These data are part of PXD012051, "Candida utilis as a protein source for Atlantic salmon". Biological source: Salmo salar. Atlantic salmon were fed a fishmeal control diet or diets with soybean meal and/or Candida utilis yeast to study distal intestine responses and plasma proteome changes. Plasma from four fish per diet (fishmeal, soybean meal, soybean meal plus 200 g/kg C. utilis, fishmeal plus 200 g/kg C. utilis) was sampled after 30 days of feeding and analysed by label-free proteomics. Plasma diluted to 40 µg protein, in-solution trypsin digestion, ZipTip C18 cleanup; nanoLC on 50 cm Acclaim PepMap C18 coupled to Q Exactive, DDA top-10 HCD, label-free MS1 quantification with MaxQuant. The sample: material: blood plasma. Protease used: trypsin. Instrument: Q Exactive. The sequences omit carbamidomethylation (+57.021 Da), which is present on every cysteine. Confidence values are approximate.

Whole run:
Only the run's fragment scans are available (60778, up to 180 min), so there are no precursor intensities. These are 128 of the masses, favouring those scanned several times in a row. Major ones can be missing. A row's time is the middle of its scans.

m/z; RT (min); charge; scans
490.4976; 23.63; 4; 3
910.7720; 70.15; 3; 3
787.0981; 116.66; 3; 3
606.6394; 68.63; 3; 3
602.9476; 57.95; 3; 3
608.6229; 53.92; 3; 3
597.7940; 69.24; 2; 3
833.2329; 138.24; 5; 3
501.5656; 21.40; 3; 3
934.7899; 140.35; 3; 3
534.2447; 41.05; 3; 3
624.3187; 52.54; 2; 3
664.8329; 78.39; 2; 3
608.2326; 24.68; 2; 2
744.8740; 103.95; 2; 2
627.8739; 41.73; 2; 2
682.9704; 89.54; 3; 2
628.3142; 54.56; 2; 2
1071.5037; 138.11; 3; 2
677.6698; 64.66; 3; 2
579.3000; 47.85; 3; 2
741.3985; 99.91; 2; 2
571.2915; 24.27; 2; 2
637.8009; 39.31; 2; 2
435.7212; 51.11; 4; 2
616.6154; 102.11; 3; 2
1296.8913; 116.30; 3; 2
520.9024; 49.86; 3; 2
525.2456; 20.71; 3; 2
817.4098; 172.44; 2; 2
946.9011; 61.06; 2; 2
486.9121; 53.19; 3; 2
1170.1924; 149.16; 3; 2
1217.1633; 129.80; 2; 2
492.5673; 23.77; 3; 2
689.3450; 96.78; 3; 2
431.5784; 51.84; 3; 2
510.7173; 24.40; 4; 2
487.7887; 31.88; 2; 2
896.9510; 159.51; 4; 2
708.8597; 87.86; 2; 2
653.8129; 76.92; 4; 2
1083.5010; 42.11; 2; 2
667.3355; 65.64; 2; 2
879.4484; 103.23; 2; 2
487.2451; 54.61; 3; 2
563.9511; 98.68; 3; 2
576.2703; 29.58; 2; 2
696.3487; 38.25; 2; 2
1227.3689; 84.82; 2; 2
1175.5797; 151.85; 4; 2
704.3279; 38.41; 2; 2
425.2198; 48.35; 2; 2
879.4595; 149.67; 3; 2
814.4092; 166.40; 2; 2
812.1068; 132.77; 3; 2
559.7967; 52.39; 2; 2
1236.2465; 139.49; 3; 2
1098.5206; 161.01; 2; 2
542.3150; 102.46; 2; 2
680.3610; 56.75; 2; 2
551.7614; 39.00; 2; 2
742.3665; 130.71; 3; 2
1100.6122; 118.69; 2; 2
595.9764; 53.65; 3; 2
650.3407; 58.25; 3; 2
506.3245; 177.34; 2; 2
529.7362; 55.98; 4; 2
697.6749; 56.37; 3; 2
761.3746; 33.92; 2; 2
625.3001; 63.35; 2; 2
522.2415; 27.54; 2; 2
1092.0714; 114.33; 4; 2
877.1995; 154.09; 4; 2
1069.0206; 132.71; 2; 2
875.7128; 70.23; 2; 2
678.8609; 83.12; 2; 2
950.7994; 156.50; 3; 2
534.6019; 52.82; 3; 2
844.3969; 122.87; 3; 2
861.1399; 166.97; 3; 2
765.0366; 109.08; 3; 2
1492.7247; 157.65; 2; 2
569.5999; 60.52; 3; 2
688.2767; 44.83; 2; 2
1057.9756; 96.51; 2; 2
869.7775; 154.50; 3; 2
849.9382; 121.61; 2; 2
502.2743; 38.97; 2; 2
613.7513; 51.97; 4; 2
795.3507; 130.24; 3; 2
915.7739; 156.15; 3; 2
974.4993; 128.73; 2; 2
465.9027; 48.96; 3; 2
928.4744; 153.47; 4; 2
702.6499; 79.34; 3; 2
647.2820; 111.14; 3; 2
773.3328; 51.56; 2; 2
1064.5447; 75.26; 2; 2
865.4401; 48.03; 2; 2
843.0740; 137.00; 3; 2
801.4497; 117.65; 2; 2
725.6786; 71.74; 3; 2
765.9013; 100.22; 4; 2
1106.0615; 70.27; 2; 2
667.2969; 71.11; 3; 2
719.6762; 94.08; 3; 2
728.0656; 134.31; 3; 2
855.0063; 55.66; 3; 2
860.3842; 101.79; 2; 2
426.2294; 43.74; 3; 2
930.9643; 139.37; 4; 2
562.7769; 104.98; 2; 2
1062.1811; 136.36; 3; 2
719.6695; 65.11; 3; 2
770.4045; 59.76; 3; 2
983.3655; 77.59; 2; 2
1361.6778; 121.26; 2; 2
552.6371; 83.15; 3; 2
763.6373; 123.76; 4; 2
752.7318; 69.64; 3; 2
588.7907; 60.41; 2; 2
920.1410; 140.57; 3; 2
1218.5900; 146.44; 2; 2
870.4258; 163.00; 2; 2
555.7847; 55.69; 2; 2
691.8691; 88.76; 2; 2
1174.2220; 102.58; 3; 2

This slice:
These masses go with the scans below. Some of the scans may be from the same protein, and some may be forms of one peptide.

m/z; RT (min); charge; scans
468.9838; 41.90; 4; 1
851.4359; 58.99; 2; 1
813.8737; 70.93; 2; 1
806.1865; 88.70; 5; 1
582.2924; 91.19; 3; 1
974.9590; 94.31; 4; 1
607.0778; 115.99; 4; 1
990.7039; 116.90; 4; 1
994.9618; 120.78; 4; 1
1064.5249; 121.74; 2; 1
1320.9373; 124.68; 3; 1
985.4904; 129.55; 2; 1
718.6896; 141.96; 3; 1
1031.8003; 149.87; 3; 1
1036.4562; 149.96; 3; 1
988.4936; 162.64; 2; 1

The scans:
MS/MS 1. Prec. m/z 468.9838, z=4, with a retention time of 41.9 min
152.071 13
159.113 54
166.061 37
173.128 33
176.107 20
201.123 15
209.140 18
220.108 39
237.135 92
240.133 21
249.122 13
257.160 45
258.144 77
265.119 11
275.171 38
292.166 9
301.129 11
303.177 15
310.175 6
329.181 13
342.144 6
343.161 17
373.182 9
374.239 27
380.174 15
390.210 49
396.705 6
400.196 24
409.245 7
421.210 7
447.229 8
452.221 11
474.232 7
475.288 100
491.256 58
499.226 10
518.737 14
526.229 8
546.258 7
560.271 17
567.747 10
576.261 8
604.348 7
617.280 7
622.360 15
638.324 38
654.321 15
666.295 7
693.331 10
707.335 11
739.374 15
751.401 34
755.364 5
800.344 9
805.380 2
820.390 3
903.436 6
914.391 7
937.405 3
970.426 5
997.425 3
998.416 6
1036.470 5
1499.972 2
Marked peaks: 275.171 y2+ +QK | 374.239 y3+ +V | 475.288 y4+ +T | 622.360 y5+ +F | 546.258 y13+++ | 237.135 b2+ +VH | 400.196 b3+ +Y | 820.390 b6+ +KEY | 1036.470 b8+ +TD | 518.737 b8++ | 257.160 y2-H2O+ | 258.144 y2-NH3+ | 604.348 y5-H2O+ | 903.436 b7-H2O+ | 452.221 b7-H2O++ | 617.280 b10-H2O++ | 209.140 a2+ | 329.181 internal TVQ | 421.210 internal YKE
First choice: VHYKEYTDNTFTVQK
Conf.: firm

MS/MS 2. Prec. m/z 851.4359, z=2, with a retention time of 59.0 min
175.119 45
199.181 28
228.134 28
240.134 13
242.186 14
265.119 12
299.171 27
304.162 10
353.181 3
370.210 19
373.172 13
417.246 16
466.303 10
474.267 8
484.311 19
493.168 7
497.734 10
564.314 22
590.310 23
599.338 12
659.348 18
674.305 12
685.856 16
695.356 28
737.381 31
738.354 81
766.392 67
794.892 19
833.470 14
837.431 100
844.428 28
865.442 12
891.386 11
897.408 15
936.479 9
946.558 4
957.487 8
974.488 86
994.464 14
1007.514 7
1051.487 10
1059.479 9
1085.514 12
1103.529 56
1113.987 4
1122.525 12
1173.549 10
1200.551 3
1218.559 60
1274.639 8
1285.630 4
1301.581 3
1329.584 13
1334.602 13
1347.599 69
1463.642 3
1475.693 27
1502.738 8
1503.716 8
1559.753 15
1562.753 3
Marked peaks: 175.119 y1+ +R | 304.162 y2+ +E | 417.246 y3+ +L | 564.314 y4+ +F | 695.356 y5+ +M | 766.392 y6+ +A | 837.431 y7+ +A | 974.488 y8+ +H | 1103.529 y9+ +E | 1218.559 y10+ +D | 1347.599 y11+ +E | 674.305 y11++ | 1475.693 y12+ +K | 738.354 y12++ | 794.892 y13++ +L | 484.311 b4+ | 599.338 b5+ +D | 865.442 b7+ +EH | 936.479 b8+ +A | 1007.514 b9+ +A | 1285.630 b11+ +MF | 1085.514 y9-H2O+ | 1200.551 y10-H2O+ | 1329.584 y11-H2O+ | 466.303 b4-H2O+ | 199.181 a2+ | 242.186 internal LK | 373.172 internal KED
First choice: LLKEDEHAAMFLER
Conf.: firm

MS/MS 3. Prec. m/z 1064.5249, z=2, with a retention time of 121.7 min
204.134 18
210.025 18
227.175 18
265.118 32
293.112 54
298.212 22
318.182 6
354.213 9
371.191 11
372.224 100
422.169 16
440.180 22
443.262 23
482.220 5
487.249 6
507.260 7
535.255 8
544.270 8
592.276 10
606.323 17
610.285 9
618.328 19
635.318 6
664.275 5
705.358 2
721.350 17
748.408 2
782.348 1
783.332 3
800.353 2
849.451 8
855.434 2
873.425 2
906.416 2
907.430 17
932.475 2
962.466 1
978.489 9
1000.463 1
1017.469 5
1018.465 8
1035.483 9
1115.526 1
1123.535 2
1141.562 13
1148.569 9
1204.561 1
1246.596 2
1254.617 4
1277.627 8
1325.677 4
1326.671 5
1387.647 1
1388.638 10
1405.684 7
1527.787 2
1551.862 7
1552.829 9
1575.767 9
Marked peaks: 204.134 y2+ +GK | 372.224 y4+ +PA | 443.262 y5+ +A | 606.323 y6+ +Y | 721.350 y7+ +D | 907.430 y8+ +W | 1035.483 y9+ +Q | 1148.569 y10+ +I | 1277.627 y11+ +E | 1405.684 y12+ +Q | 1575.767 y14+ +GI | 293.112 b2+ +EY | 440.180 b3+ +F | 610.285 b5+ +IG | 354.213 y4-H2O+ | 1017.469 y9-H2O+ | 1018.465 y9-NH3+ | 1387.647 y12-H2O+ | 1388.638 y12-NH3+ | 422.169 b3-H2O+ | 535.255 b4-H2O+ | 592.276 b5-H2O+ | 705.358 b6-H2O+ | 962.466 b8-H2O+ | 265.118 a2+ | 318.182 internal FIG | 371.191 internal IQE
First choice: EYFIGIQEIQWDYAPAGK
Conf.: firm

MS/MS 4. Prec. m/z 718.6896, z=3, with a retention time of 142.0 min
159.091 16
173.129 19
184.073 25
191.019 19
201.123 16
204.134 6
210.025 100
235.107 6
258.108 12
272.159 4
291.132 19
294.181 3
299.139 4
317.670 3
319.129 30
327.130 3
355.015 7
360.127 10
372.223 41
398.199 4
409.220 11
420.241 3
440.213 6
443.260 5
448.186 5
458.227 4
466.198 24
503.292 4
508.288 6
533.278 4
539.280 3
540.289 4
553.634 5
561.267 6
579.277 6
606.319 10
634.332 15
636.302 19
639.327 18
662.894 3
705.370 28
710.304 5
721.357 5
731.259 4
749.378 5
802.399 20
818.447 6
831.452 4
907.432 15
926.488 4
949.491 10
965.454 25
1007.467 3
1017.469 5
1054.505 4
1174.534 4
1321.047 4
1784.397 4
Against scan 3, this peptide measures about 26.01 Da heavier. Shared peaks include scan 3's y2+, y4+, y5+, y6+, y7+ and y8+. Moved by the same mass: scan 3's b2+ to 319.129, b3+ to 466.198, b5+ to 636.302.
Marked peaks: 204.134 y2+ +GK | 372.223 y4+ +PA | 443.260 y5+ +A | 606.319 y6+ +Y | 721.357 y7+ +D | 907.432 y8+ +W | 319.129 b2+ +(+26)-EY | 466.198 b3+ +F | 579.277 b4+ +I | 636.302 b5+ +G | 749.378 b6+ +I | 1017.469 y9-H2O+ | 448.186 b3-H2O+ | 561.267 b4-H2O+ | 291.132 a2+ | 159.091 immonium W
First choice: (+26)-EYFIGIQEIQWDYAPAGK
Conf.: good

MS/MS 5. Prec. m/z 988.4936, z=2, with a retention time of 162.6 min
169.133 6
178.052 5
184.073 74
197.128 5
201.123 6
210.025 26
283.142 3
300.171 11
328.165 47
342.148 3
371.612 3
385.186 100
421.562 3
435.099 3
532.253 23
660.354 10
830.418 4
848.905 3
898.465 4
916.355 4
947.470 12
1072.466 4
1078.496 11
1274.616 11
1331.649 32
Marked peaks: 660.354 y6+ | 947.470 y9+ +SAE | 1078.496 y10+ +M | 1274.616 y12+ +PV | 1331.649 y13+ +G | 328.165 b2+ +(fo)-WL | 385.186 b3+ +G | 532.253 b4+ +F | 898.465 b8+ | 300.171 a2+ | 169.133 internal PV-CO | 197.128 internal PV
First choice: (fo)-WLGFLGPVMSAEEGDVIK
Conf.: tentative

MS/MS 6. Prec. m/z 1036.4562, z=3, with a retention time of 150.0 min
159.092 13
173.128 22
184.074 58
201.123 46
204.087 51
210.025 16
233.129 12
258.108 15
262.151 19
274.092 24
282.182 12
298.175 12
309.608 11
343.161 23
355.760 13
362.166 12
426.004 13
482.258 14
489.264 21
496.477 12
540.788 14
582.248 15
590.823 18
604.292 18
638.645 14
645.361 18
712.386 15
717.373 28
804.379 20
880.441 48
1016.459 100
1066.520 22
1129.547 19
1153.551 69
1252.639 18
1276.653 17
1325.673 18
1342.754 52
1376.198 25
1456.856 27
Marked peaks: 489.264 y4+ | 604.292 y5+ +D | 717.373 y6+ +L | 880.441 y7+ +Y | 1066.520 y8+ +W | 1153.551 y9+ +S | 258.108 b3+ +AAD | 343.161 internal DNI | 159.092 immonium W
First choice: AADYSYVLM(ox)FTVSDEN(deam)MSWYLDDNIK
Conf.: tentative
Could also be: AADYSYVLM(ox)FTVSDENMSWYLDDNIK via the M+1 peak [speculative]; AADYSYVLMFTVSDENM(ox)SWYLDDNIK via the M+1 peak [speculative]

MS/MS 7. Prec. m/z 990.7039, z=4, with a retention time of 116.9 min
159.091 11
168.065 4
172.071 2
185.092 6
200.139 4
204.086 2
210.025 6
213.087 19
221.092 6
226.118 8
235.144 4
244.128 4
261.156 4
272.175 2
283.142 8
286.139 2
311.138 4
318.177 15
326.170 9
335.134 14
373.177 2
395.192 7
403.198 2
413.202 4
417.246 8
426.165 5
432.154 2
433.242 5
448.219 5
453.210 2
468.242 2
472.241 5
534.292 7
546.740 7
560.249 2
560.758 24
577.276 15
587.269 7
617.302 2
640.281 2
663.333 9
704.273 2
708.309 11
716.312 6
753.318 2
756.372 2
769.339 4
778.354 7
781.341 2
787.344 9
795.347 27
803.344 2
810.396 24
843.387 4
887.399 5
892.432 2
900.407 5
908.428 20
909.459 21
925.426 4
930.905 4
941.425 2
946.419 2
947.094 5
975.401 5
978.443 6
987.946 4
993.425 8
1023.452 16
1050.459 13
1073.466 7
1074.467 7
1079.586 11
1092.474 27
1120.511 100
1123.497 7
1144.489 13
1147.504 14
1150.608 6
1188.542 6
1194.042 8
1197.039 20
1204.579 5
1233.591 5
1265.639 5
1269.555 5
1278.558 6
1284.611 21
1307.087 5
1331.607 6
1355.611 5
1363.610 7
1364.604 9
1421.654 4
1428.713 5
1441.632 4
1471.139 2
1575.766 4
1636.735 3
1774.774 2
Marked peaks: 261.156 y2+ +NK | 318.177 y3+ +G | 417.246 y4+ +V | 577.276 y5+ +C | 708.309 y6+ +M | 795.347 y7+ +S | 908.428 y8+ +L | 1023.452 y9+ +D | 1120.511 y10+ +P | 560.758 y10++ | 1233.591 y11+ +L | 617.302 y11++ | 472.241 b4+ | 587.269 b5+ +D | 716.312 b6+ +E | 787.344 b7+ +A | 1278.558 b11+ | 1636.735 b14+ +NLM | 887.399 b15++ +H | 930.905 b16++ +S | 1073.466 b19++ +IN(deam)G | 1363.610 b24++ | 947.094 b25+++ +L | 244.128 y2-NH3+ | 560.249 y5-NH3+ | 326.170 b3-NH3+ | 769.339 b7-H2O+ | 978.443 b17-H2O++ | 1269.555 b22-NH3++ | 172.071 internal GN | 185.092 internal PD-CO | 213.087 internal PD | 221.092 internal YG | 286.139 internal IN(deam)G | 335.134 internal YGN | 413.202 internal PDLS | 448.219 internal YGNL | 453.210 internal HSIN(deam) | 704.273 internal PDLSMC
First choice: VDKEDEAFQESNLMHSIN(deam)GFVYGNLPDLSMCVGNK via the M+1 peak
Conf.: fair
Could also be: VDKEDEAFQESNLMHSINGFVYGN(deam)LPDLSMCVGNK via the M+1 peak [speculative]

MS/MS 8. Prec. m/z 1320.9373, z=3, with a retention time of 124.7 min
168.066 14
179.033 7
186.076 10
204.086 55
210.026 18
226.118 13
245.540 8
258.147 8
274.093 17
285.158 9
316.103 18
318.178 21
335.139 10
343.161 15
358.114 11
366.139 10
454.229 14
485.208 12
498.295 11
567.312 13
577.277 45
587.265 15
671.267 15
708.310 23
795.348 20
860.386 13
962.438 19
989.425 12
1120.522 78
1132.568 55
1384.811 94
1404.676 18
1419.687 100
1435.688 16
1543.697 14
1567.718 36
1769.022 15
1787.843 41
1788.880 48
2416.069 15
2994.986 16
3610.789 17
Marked peaks: 318.178 y3+ +GNK | 577.277 y5+ +CV | 708.310 y6+ +M | 795.348 y7+ +S | 1120.522 y10+ +PDL | 1404.676 y13+ +GNL | 1567.718 y14+ +Y | 587.265 b5+ | 454.229 b4-H2O+ | 285.158 internal GNL
First choice: VDKEDEAFQESNLMHSIN(deam)GFVYGNLPDLSMCVGNK via the M+2 peak
Conf.: tentative
Could also be: VDKEDEAFQESN(deam)LMHSINGFVYGNLPDLSMCVGNK via the M+2 peak [speculative]

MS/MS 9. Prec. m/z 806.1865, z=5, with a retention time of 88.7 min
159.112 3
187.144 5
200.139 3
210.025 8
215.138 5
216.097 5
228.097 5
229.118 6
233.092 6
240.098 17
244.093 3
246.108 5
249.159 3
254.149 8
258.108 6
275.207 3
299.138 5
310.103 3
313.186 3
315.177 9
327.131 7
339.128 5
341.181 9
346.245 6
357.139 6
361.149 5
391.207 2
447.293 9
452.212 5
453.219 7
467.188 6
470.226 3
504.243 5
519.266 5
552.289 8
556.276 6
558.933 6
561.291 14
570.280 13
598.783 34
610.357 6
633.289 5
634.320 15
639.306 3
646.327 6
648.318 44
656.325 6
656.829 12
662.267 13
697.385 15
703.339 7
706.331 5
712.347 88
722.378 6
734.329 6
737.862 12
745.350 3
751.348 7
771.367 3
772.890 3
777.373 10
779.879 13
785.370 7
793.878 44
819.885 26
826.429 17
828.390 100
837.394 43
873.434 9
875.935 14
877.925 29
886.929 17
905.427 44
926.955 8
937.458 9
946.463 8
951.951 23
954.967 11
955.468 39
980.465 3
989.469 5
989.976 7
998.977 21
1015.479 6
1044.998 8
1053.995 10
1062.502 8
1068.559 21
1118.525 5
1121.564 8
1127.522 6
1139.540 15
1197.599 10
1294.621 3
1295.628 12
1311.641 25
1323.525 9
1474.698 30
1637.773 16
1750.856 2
Marked peaks: 275.207 y2+ +KK | 346.245 y3+ +A | 447.293 y4+ +T | 610.357 y5+ +Y | 697.385 y6+ +S | 826.429 y7+ +E | 955.468 y8+ +E | 1068.559 y9+ +L | 1197.599 y10+ +E | 1311.641 y11+ +N | 656.325 y11++ | 1474.698 y12+ +Y | 737.862 y12++ | 1637.773 y13+ +Y | 1750.856 y14+ +L | 875.935 y14++ | 954.967 y16++ +GT | 1062.502 y18++ +QS | 315.177 b3+ +ASR | 646.327 b6+ +PFS | 777.373 b7+ +M | 905.427 b8+ +Q | 453.219 b8++ | 1139.540 b10+ +PH | 570.280 b10++ | 598.783 b11++ +G | 1295.628 b12+ +V | 648.318 b12++ | 712.347 b13++ +Q | 793.878 b14++ +Y | 837.394 b15++ +S | 886.929 b16++ +V | 1015.479 b18++ +EQ | 706.331 b19+++ +S | 937.458 y8-H2O+ | 1294.621 y11-NH3+ | 989.469 y17-H2O++ | 989.976 y17-NH3++ | 1053.995 y18-NH3++ | 1118.525 y19-NH3++ | 639.306 b12-H2O++ | 703.339 b13-H2O++ | 785.370 b14-NH3++ | 828.390 b15-H2O++ | 877.925 b16-H2O++ | 187.144 internal TL-CO | 200.139 internal AK | 215.138 internal TL | 216.097 internal QS | 228.097 internal SGT-H2O | 229.118 internal VE | 240.098 internal EQ-H2O | 244.093 internal NE | 246.108 internal SGT | 258.108 internal EQ | 299.138 internal YY-CO | 327.131 internal YY | 391.207 internal PHGV | 519.266 internal PHGVQ | 656.829 y11++ 13C
First choice: ASRPFSMQPHGVQYSVEQSGTLYYNELEESYTAKK via the M+2 peak
Conf.: firm

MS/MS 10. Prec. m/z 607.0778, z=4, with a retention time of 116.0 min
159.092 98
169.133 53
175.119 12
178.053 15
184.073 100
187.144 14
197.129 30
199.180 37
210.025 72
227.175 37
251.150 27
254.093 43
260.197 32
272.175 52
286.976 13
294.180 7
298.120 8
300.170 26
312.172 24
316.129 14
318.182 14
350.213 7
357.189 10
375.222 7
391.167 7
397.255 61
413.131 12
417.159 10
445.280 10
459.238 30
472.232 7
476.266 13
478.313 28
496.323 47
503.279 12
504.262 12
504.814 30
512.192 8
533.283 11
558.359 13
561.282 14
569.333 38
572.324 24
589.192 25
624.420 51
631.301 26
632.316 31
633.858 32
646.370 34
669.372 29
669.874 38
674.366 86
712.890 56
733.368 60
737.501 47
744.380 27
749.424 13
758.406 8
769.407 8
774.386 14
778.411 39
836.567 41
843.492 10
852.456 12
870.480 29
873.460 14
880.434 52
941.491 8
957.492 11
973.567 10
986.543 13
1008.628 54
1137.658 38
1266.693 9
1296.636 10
Marked peaks: 260.197 y2+ +LK | 397.255 y3+ +H | 496.323 y4+ +V | 624.420 y5+ +K | 737.501 y6+ +I | 836.567 y7+ +V | 1008.628 y9+ +GD | 504.814 y9++ | 1137.658 y10+ +E | 569.333 y10++ | 1266.693 y11+ +E | 633.858 y11++ | 669.372 y12++ +A | 712.890 y13++ +S | 778.411 y14++ +M | 300.170 b2+ +WL | 357.189 b3+ +G | 504.262 b4+ +F | 674.366 b6+ +LG | 870.480 b8+ +PV | 478.313 y4-H2O+ | 769.407 y14-H2O++ | 272.175 a2+ | 476.266 a4+ | 646.370 a6+ | 169.133 internal PV-CO | 197.129 internal PV | 251.150 internal HL | 318.182 internal LGF | 417.159 internal SAEE | 159.092 immonium W | 669.874 y12++ 13C
First choice: WLGFLGPVMSAEEGDVIKVHLK
Conf.: firm

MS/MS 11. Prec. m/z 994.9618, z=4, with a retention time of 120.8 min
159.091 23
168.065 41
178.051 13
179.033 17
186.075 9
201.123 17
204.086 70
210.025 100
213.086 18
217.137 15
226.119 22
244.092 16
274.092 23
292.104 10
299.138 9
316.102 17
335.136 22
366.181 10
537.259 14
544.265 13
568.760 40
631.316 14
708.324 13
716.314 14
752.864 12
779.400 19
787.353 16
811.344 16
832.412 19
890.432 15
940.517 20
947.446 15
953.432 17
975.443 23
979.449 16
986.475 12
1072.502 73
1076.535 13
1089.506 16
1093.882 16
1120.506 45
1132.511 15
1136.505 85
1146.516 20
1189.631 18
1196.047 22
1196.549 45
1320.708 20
Marked peaks: 811.344 y7+ | 1136.505 y10+ +PDL | 568.760 y10++ | 716.314 b6+ | 787.353 b7+ +A | 1146.516 b20++ | 1196.047 b21++ +V | 1072.502 y10-CH4SO+ | 1196.549 b21++ 13C
First choice: VDKEDEAFQESNLMHSINGFVYGNLPDLSM(ox)CVGNK via the M+3 peak
Conf.: tentative

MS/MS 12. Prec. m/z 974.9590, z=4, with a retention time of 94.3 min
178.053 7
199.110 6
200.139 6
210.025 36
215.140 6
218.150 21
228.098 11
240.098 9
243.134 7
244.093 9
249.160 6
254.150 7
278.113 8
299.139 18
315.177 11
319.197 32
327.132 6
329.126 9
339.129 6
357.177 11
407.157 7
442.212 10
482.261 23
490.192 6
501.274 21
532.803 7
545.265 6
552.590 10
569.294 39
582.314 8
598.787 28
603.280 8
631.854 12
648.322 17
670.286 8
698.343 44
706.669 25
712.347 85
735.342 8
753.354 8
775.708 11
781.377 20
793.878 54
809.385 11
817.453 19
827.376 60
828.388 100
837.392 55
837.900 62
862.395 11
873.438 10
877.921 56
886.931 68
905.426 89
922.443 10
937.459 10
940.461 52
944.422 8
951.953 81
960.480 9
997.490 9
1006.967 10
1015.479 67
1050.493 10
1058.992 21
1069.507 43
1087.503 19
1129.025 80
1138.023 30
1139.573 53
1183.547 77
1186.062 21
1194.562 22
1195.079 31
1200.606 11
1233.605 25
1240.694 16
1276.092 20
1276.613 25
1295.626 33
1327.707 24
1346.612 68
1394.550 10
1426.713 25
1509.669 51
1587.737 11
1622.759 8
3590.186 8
Marked peaks: 218.150 y2+ +AK | 319.197 y3+ +T | 482.261 y4+ +Y | 569.294 y5+ +S | 698.343 y6+ +E | 827.376 y7+ +E | 940.461 y8+ +L | 1069.507 y9+ +E | 1183.547 y10+ +N | 1346.612 y11+ +Y | 1509.669 y12+ +Y | 1622.759 y13+ +L | 862.395 y14++ +T | 315.177 b3+ +ASR | 905.426 b8+ | 598.787 b11++ +PHG | 1295.626 b12+ +V | 648.322 b12++ | 712.347 b13++ +Q | 793.878 b14++ +Y | 837.392 b15++ +S | 886.931 b16++ +V | 1015.479 b18++ +EQ | 1058.992 b19++ +S | 1087.503 b20++ +G | 1138.023 b21++ +T | 1194.562 b22++ +L | 1276.092 b23++ +Y | 200.139 y2-H2O+ | 922.443 y8-H2O+ | 828.388 b15-H2O++ | 877.921 b16-H2O++ | 1006.967 b18-NH3++ | 1050.493 b19-NH3++ | 1129.025 b21-H2O++ | 1186.062 b22-NH3++ | 215.140 internal TL | 243.134 internal EL | 244.093 internal NE | 278.113 internal YN | 299.139 internal YY-CO | 327.132 internal YY | 357.177 internal VEQ | 407.157 internal YNE | 837.900 b15++ 13C
First choice: ASRPFSMQPHGVQYSVEQSGTLYYNELEESYTAK
Conf.: firm

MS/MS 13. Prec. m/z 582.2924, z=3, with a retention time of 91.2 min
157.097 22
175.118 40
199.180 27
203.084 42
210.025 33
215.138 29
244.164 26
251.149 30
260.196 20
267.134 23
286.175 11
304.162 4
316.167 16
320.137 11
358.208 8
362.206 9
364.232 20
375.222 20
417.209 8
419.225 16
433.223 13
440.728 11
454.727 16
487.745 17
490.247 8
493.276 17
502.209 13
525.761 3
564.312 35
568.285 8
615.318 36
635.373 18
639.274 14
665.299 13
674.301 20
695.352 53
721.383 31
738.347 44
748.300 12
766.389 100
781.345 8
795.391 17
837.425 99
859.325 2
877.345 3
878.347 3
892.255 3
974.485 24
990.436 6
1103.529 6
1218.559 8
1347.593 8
Relative to scan 2, the neutral mass is about 43.00 Da heavier. The peaks in common include that scan's y6+, y7+, y8+, y9+, y10+, y11+, y11++ and y12++.
Marked peaks: 175.118 y1+ +R | 304.162 y2+ +E | 564.312 y4+ +FL | 695.352 y5+ +M | 766.389 y6+ +A | 837.425 y7+ +A | 974.485 y8+ +H | 487.745 y8++ | 1103.529 y9+ +E | 1218.559 y10+ +D | 1347.593 y11+ +E | 674.301 y11++ | 738.347 y12++ +K | 157.097 b1+ +(carb)-L | 454.727 b7++ | 490.247 b8++ +A | 525.761 b9++ +A | 665.299 y11-H2O++ | 203.084 internal AM | 502.209 internal KEDE
First choice: (carb)-LLKEDEHAAMFLER
Conf.: good

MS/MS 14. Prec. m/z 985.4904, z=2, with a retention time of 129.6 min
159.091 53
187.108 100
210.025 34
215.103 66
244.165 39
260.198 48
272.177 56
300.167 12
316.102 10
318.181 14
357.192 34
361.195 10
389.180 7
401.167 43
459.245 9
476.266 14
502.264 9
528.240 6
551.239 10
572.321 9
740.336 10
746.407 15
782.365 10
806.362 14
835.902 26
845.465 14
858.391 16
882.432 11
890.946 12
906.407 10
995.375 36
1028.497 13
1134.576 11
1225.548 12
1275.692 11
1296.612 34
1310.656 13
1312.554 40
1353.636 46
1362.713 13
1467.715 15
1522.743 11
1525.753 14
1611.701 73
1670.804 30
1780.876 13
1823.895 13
Marked peaks: 260.198 y2+ +IK | 882.432 y8+ | 1296.612 y12+ | 1353.636 y13+ +G | 1670.804 y16+ +GFL | 835.902 y16++ | 300.167 b2+ +WL | 357.192 b3+ +G | 1611.701 b15+ | 1823.895 b17+ +VI | 272.177 a2+ | 318.181 internal LGF | 401.167 internal EGDV | 159.091 immonium W
First choice: WLGFLGPVMSAEEGDVIK with a sodium ion in place of a proton (+21.982 Da) (unlocalised)
Conf.: tentative

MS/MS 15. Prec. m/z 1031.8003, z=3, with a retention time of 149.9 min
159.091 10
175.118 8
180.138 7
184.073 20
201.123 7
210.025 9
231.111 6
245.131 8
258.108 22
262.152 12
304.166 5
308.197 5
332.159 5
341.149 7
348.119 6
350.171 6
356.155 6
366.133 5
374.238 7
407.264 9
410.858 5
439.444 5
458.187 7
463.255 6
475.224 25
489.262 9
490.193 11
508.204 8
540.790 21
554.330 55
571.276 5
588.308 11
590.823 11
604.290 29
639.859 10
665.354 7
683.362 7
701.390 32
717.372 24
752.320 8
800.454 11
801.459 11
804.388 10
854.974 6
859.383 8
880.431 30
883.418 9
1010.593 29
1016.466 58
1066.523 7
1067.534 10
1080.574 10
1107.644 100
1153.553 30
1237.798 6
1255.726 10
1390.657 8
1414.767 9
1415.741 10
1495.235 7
Marked peaks: 374.238 y3+ +NIK | 489.262 y4+ +D | 604.290 y5+ +D | 717.372 y6+ +L | 880.431 y7+ +Y | 1066.523 y8+ +W | 1153.553 y9+ +S | 258.108 b3+ +AAD | 508.204 b5+ +YS | 883.418 b8+ +YVL | 490.193 b5-H2O+ | 752.320 b7-H2O+ | 332.159 internal SYV-H2O | 350.171 internal SYV | 458.187 internal LDDN | 463.255 internal SYVL | 159.091 immonium W | 1067.534 y8+ 13C
First choice: AADYSYVLMFTVSDENMSWYLDDNIK via the M+3 peak
Conf.: good

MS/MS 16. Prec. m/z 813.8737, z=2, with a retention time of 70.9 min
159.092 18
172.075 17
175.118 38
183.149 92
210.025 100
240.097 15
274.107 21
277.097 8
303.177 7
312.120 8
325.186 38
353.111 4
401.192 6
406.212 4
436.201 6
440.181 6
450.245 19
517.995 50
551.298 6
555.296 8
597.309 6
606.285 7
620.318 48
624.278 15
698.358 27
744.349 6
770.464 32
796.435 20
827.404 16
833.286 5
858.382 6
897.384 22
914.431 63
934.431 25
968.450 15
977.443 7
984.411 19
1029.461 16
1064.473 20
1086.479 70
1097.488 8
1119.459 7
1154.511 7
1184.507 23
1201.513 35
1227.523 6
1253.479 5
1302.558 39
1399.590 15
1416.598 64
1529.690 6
Marked peaks: 175.118 y1+ +R | 303.177 y2+ +Q | 450.245 y3+ +F | 597.309 y4+ +F | 698.358 y5+ +T | 827.404 y6+ +E | 914.431 y7+ +S | 1029.461 y8+ +D | 1086.479 y9+ +G | 1201.513 y10+ +D | 1302.558 y11+ +T | 1416.598 y12+ +N | 1529.690 y13+ +L | 325.186 b3+ +PLN | 183.149 a2+
First choice: PLNTDGDSETFFQR
Conf.: firm

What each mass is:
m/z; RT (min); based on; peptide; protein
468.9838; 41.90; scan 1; VHYKEYTDNTFTVQK; ferroxidase (A0A1S3KL83)
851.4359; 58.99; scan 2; LLKEDEHAAMFLER; ferroxidase (A0A1S3KL83)
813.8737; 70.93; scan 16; PLNTDGDSETFFQR; ferroxidase (A0A1S3KL83)
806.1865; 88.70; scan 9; ASRPFSMQPHGVQYSVEQSGTLYYNELEESYTAKK via the M+2 peak; ferroxidase (A0A1S3KL83)
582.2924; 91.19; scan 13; (carb)-LLKEDEHAAMFLER; ferroxidase (A0A1S3KL83)
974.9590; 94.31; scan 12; ASRPFSMQPHGVQYSVEQSGTLYYNELEESYTAK; ferroxidase (A0A1S3KL83)
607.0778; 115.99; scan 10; WLGFLGPVMSAEEGDVIKVHLK; ferroxidase (A0A1S3KL83)
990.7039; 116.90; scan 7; VDKEDEAFQESNLMHSIN(deam)GFVYGNLPDLSMCVGNK via the M+1 peak (uncertain); ferroxidase (A0A1S3KL83)
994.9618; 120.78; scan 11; VDKEDEAFQESNLMHSINGFVYGNLPDLSM(ox)CVGNK via the M+3 peak (uncertain); ferroxidase (A0A1S3KL83), if the peptide is right
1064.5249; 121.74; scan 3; EYFIGIQEIQWDYAPAGK; ferroxidase (A0A1S3KL83)
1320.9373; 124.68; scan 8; VDKEDEAFQESNLMHSIN(deam)GFVYGNLPDLSMCVGNK via the M+2 peak (only a guess); ferroxidase (A0A1S3KL83), if the peptide is right
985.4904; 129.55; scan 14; WLGFLGPVMSAEEGDVIK with a sodium ion in place of a proton (+21.982 Da) (unlocalised) (only a guess); ferroxidase (A0A1S3KL83), if the peptide is right
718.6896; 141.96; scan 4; (+26)-EYFIGIQEIQWDYAPAGK; ferroxidase (A0A1S3KL83)
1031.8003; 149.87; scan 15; AADYSYVLMFTVSDENMSWYLDDNIK via the M+3 peak; ferroxidase (A0A1S3KL83)
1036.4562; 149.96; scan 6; AADYSYVLM(ox)FTVSDEN(deam)MSWYLDDNIK (modification uncertain); ferroxidase (A0A1S3KL83)
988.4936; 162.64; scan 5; (fo)-WLGFLGPVMSAEEGDVIK (only a guess); ferroxidase (A0A1S3KL83), if the peptide is right

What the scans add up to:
- Scans 1, 2, 3, 4, 6, 7, 9, 10, 12, 13, 15 and 16: 9 peptides of ferroxidase (cp, A0A1S3KL83). These scans cover residues 24-41, 48-61, 92-113, 215-240, 290-324, 440-453, 465-479 and 511-545 of its 1122 residues. Scans 5, 8, 11 and 14 may belong here too.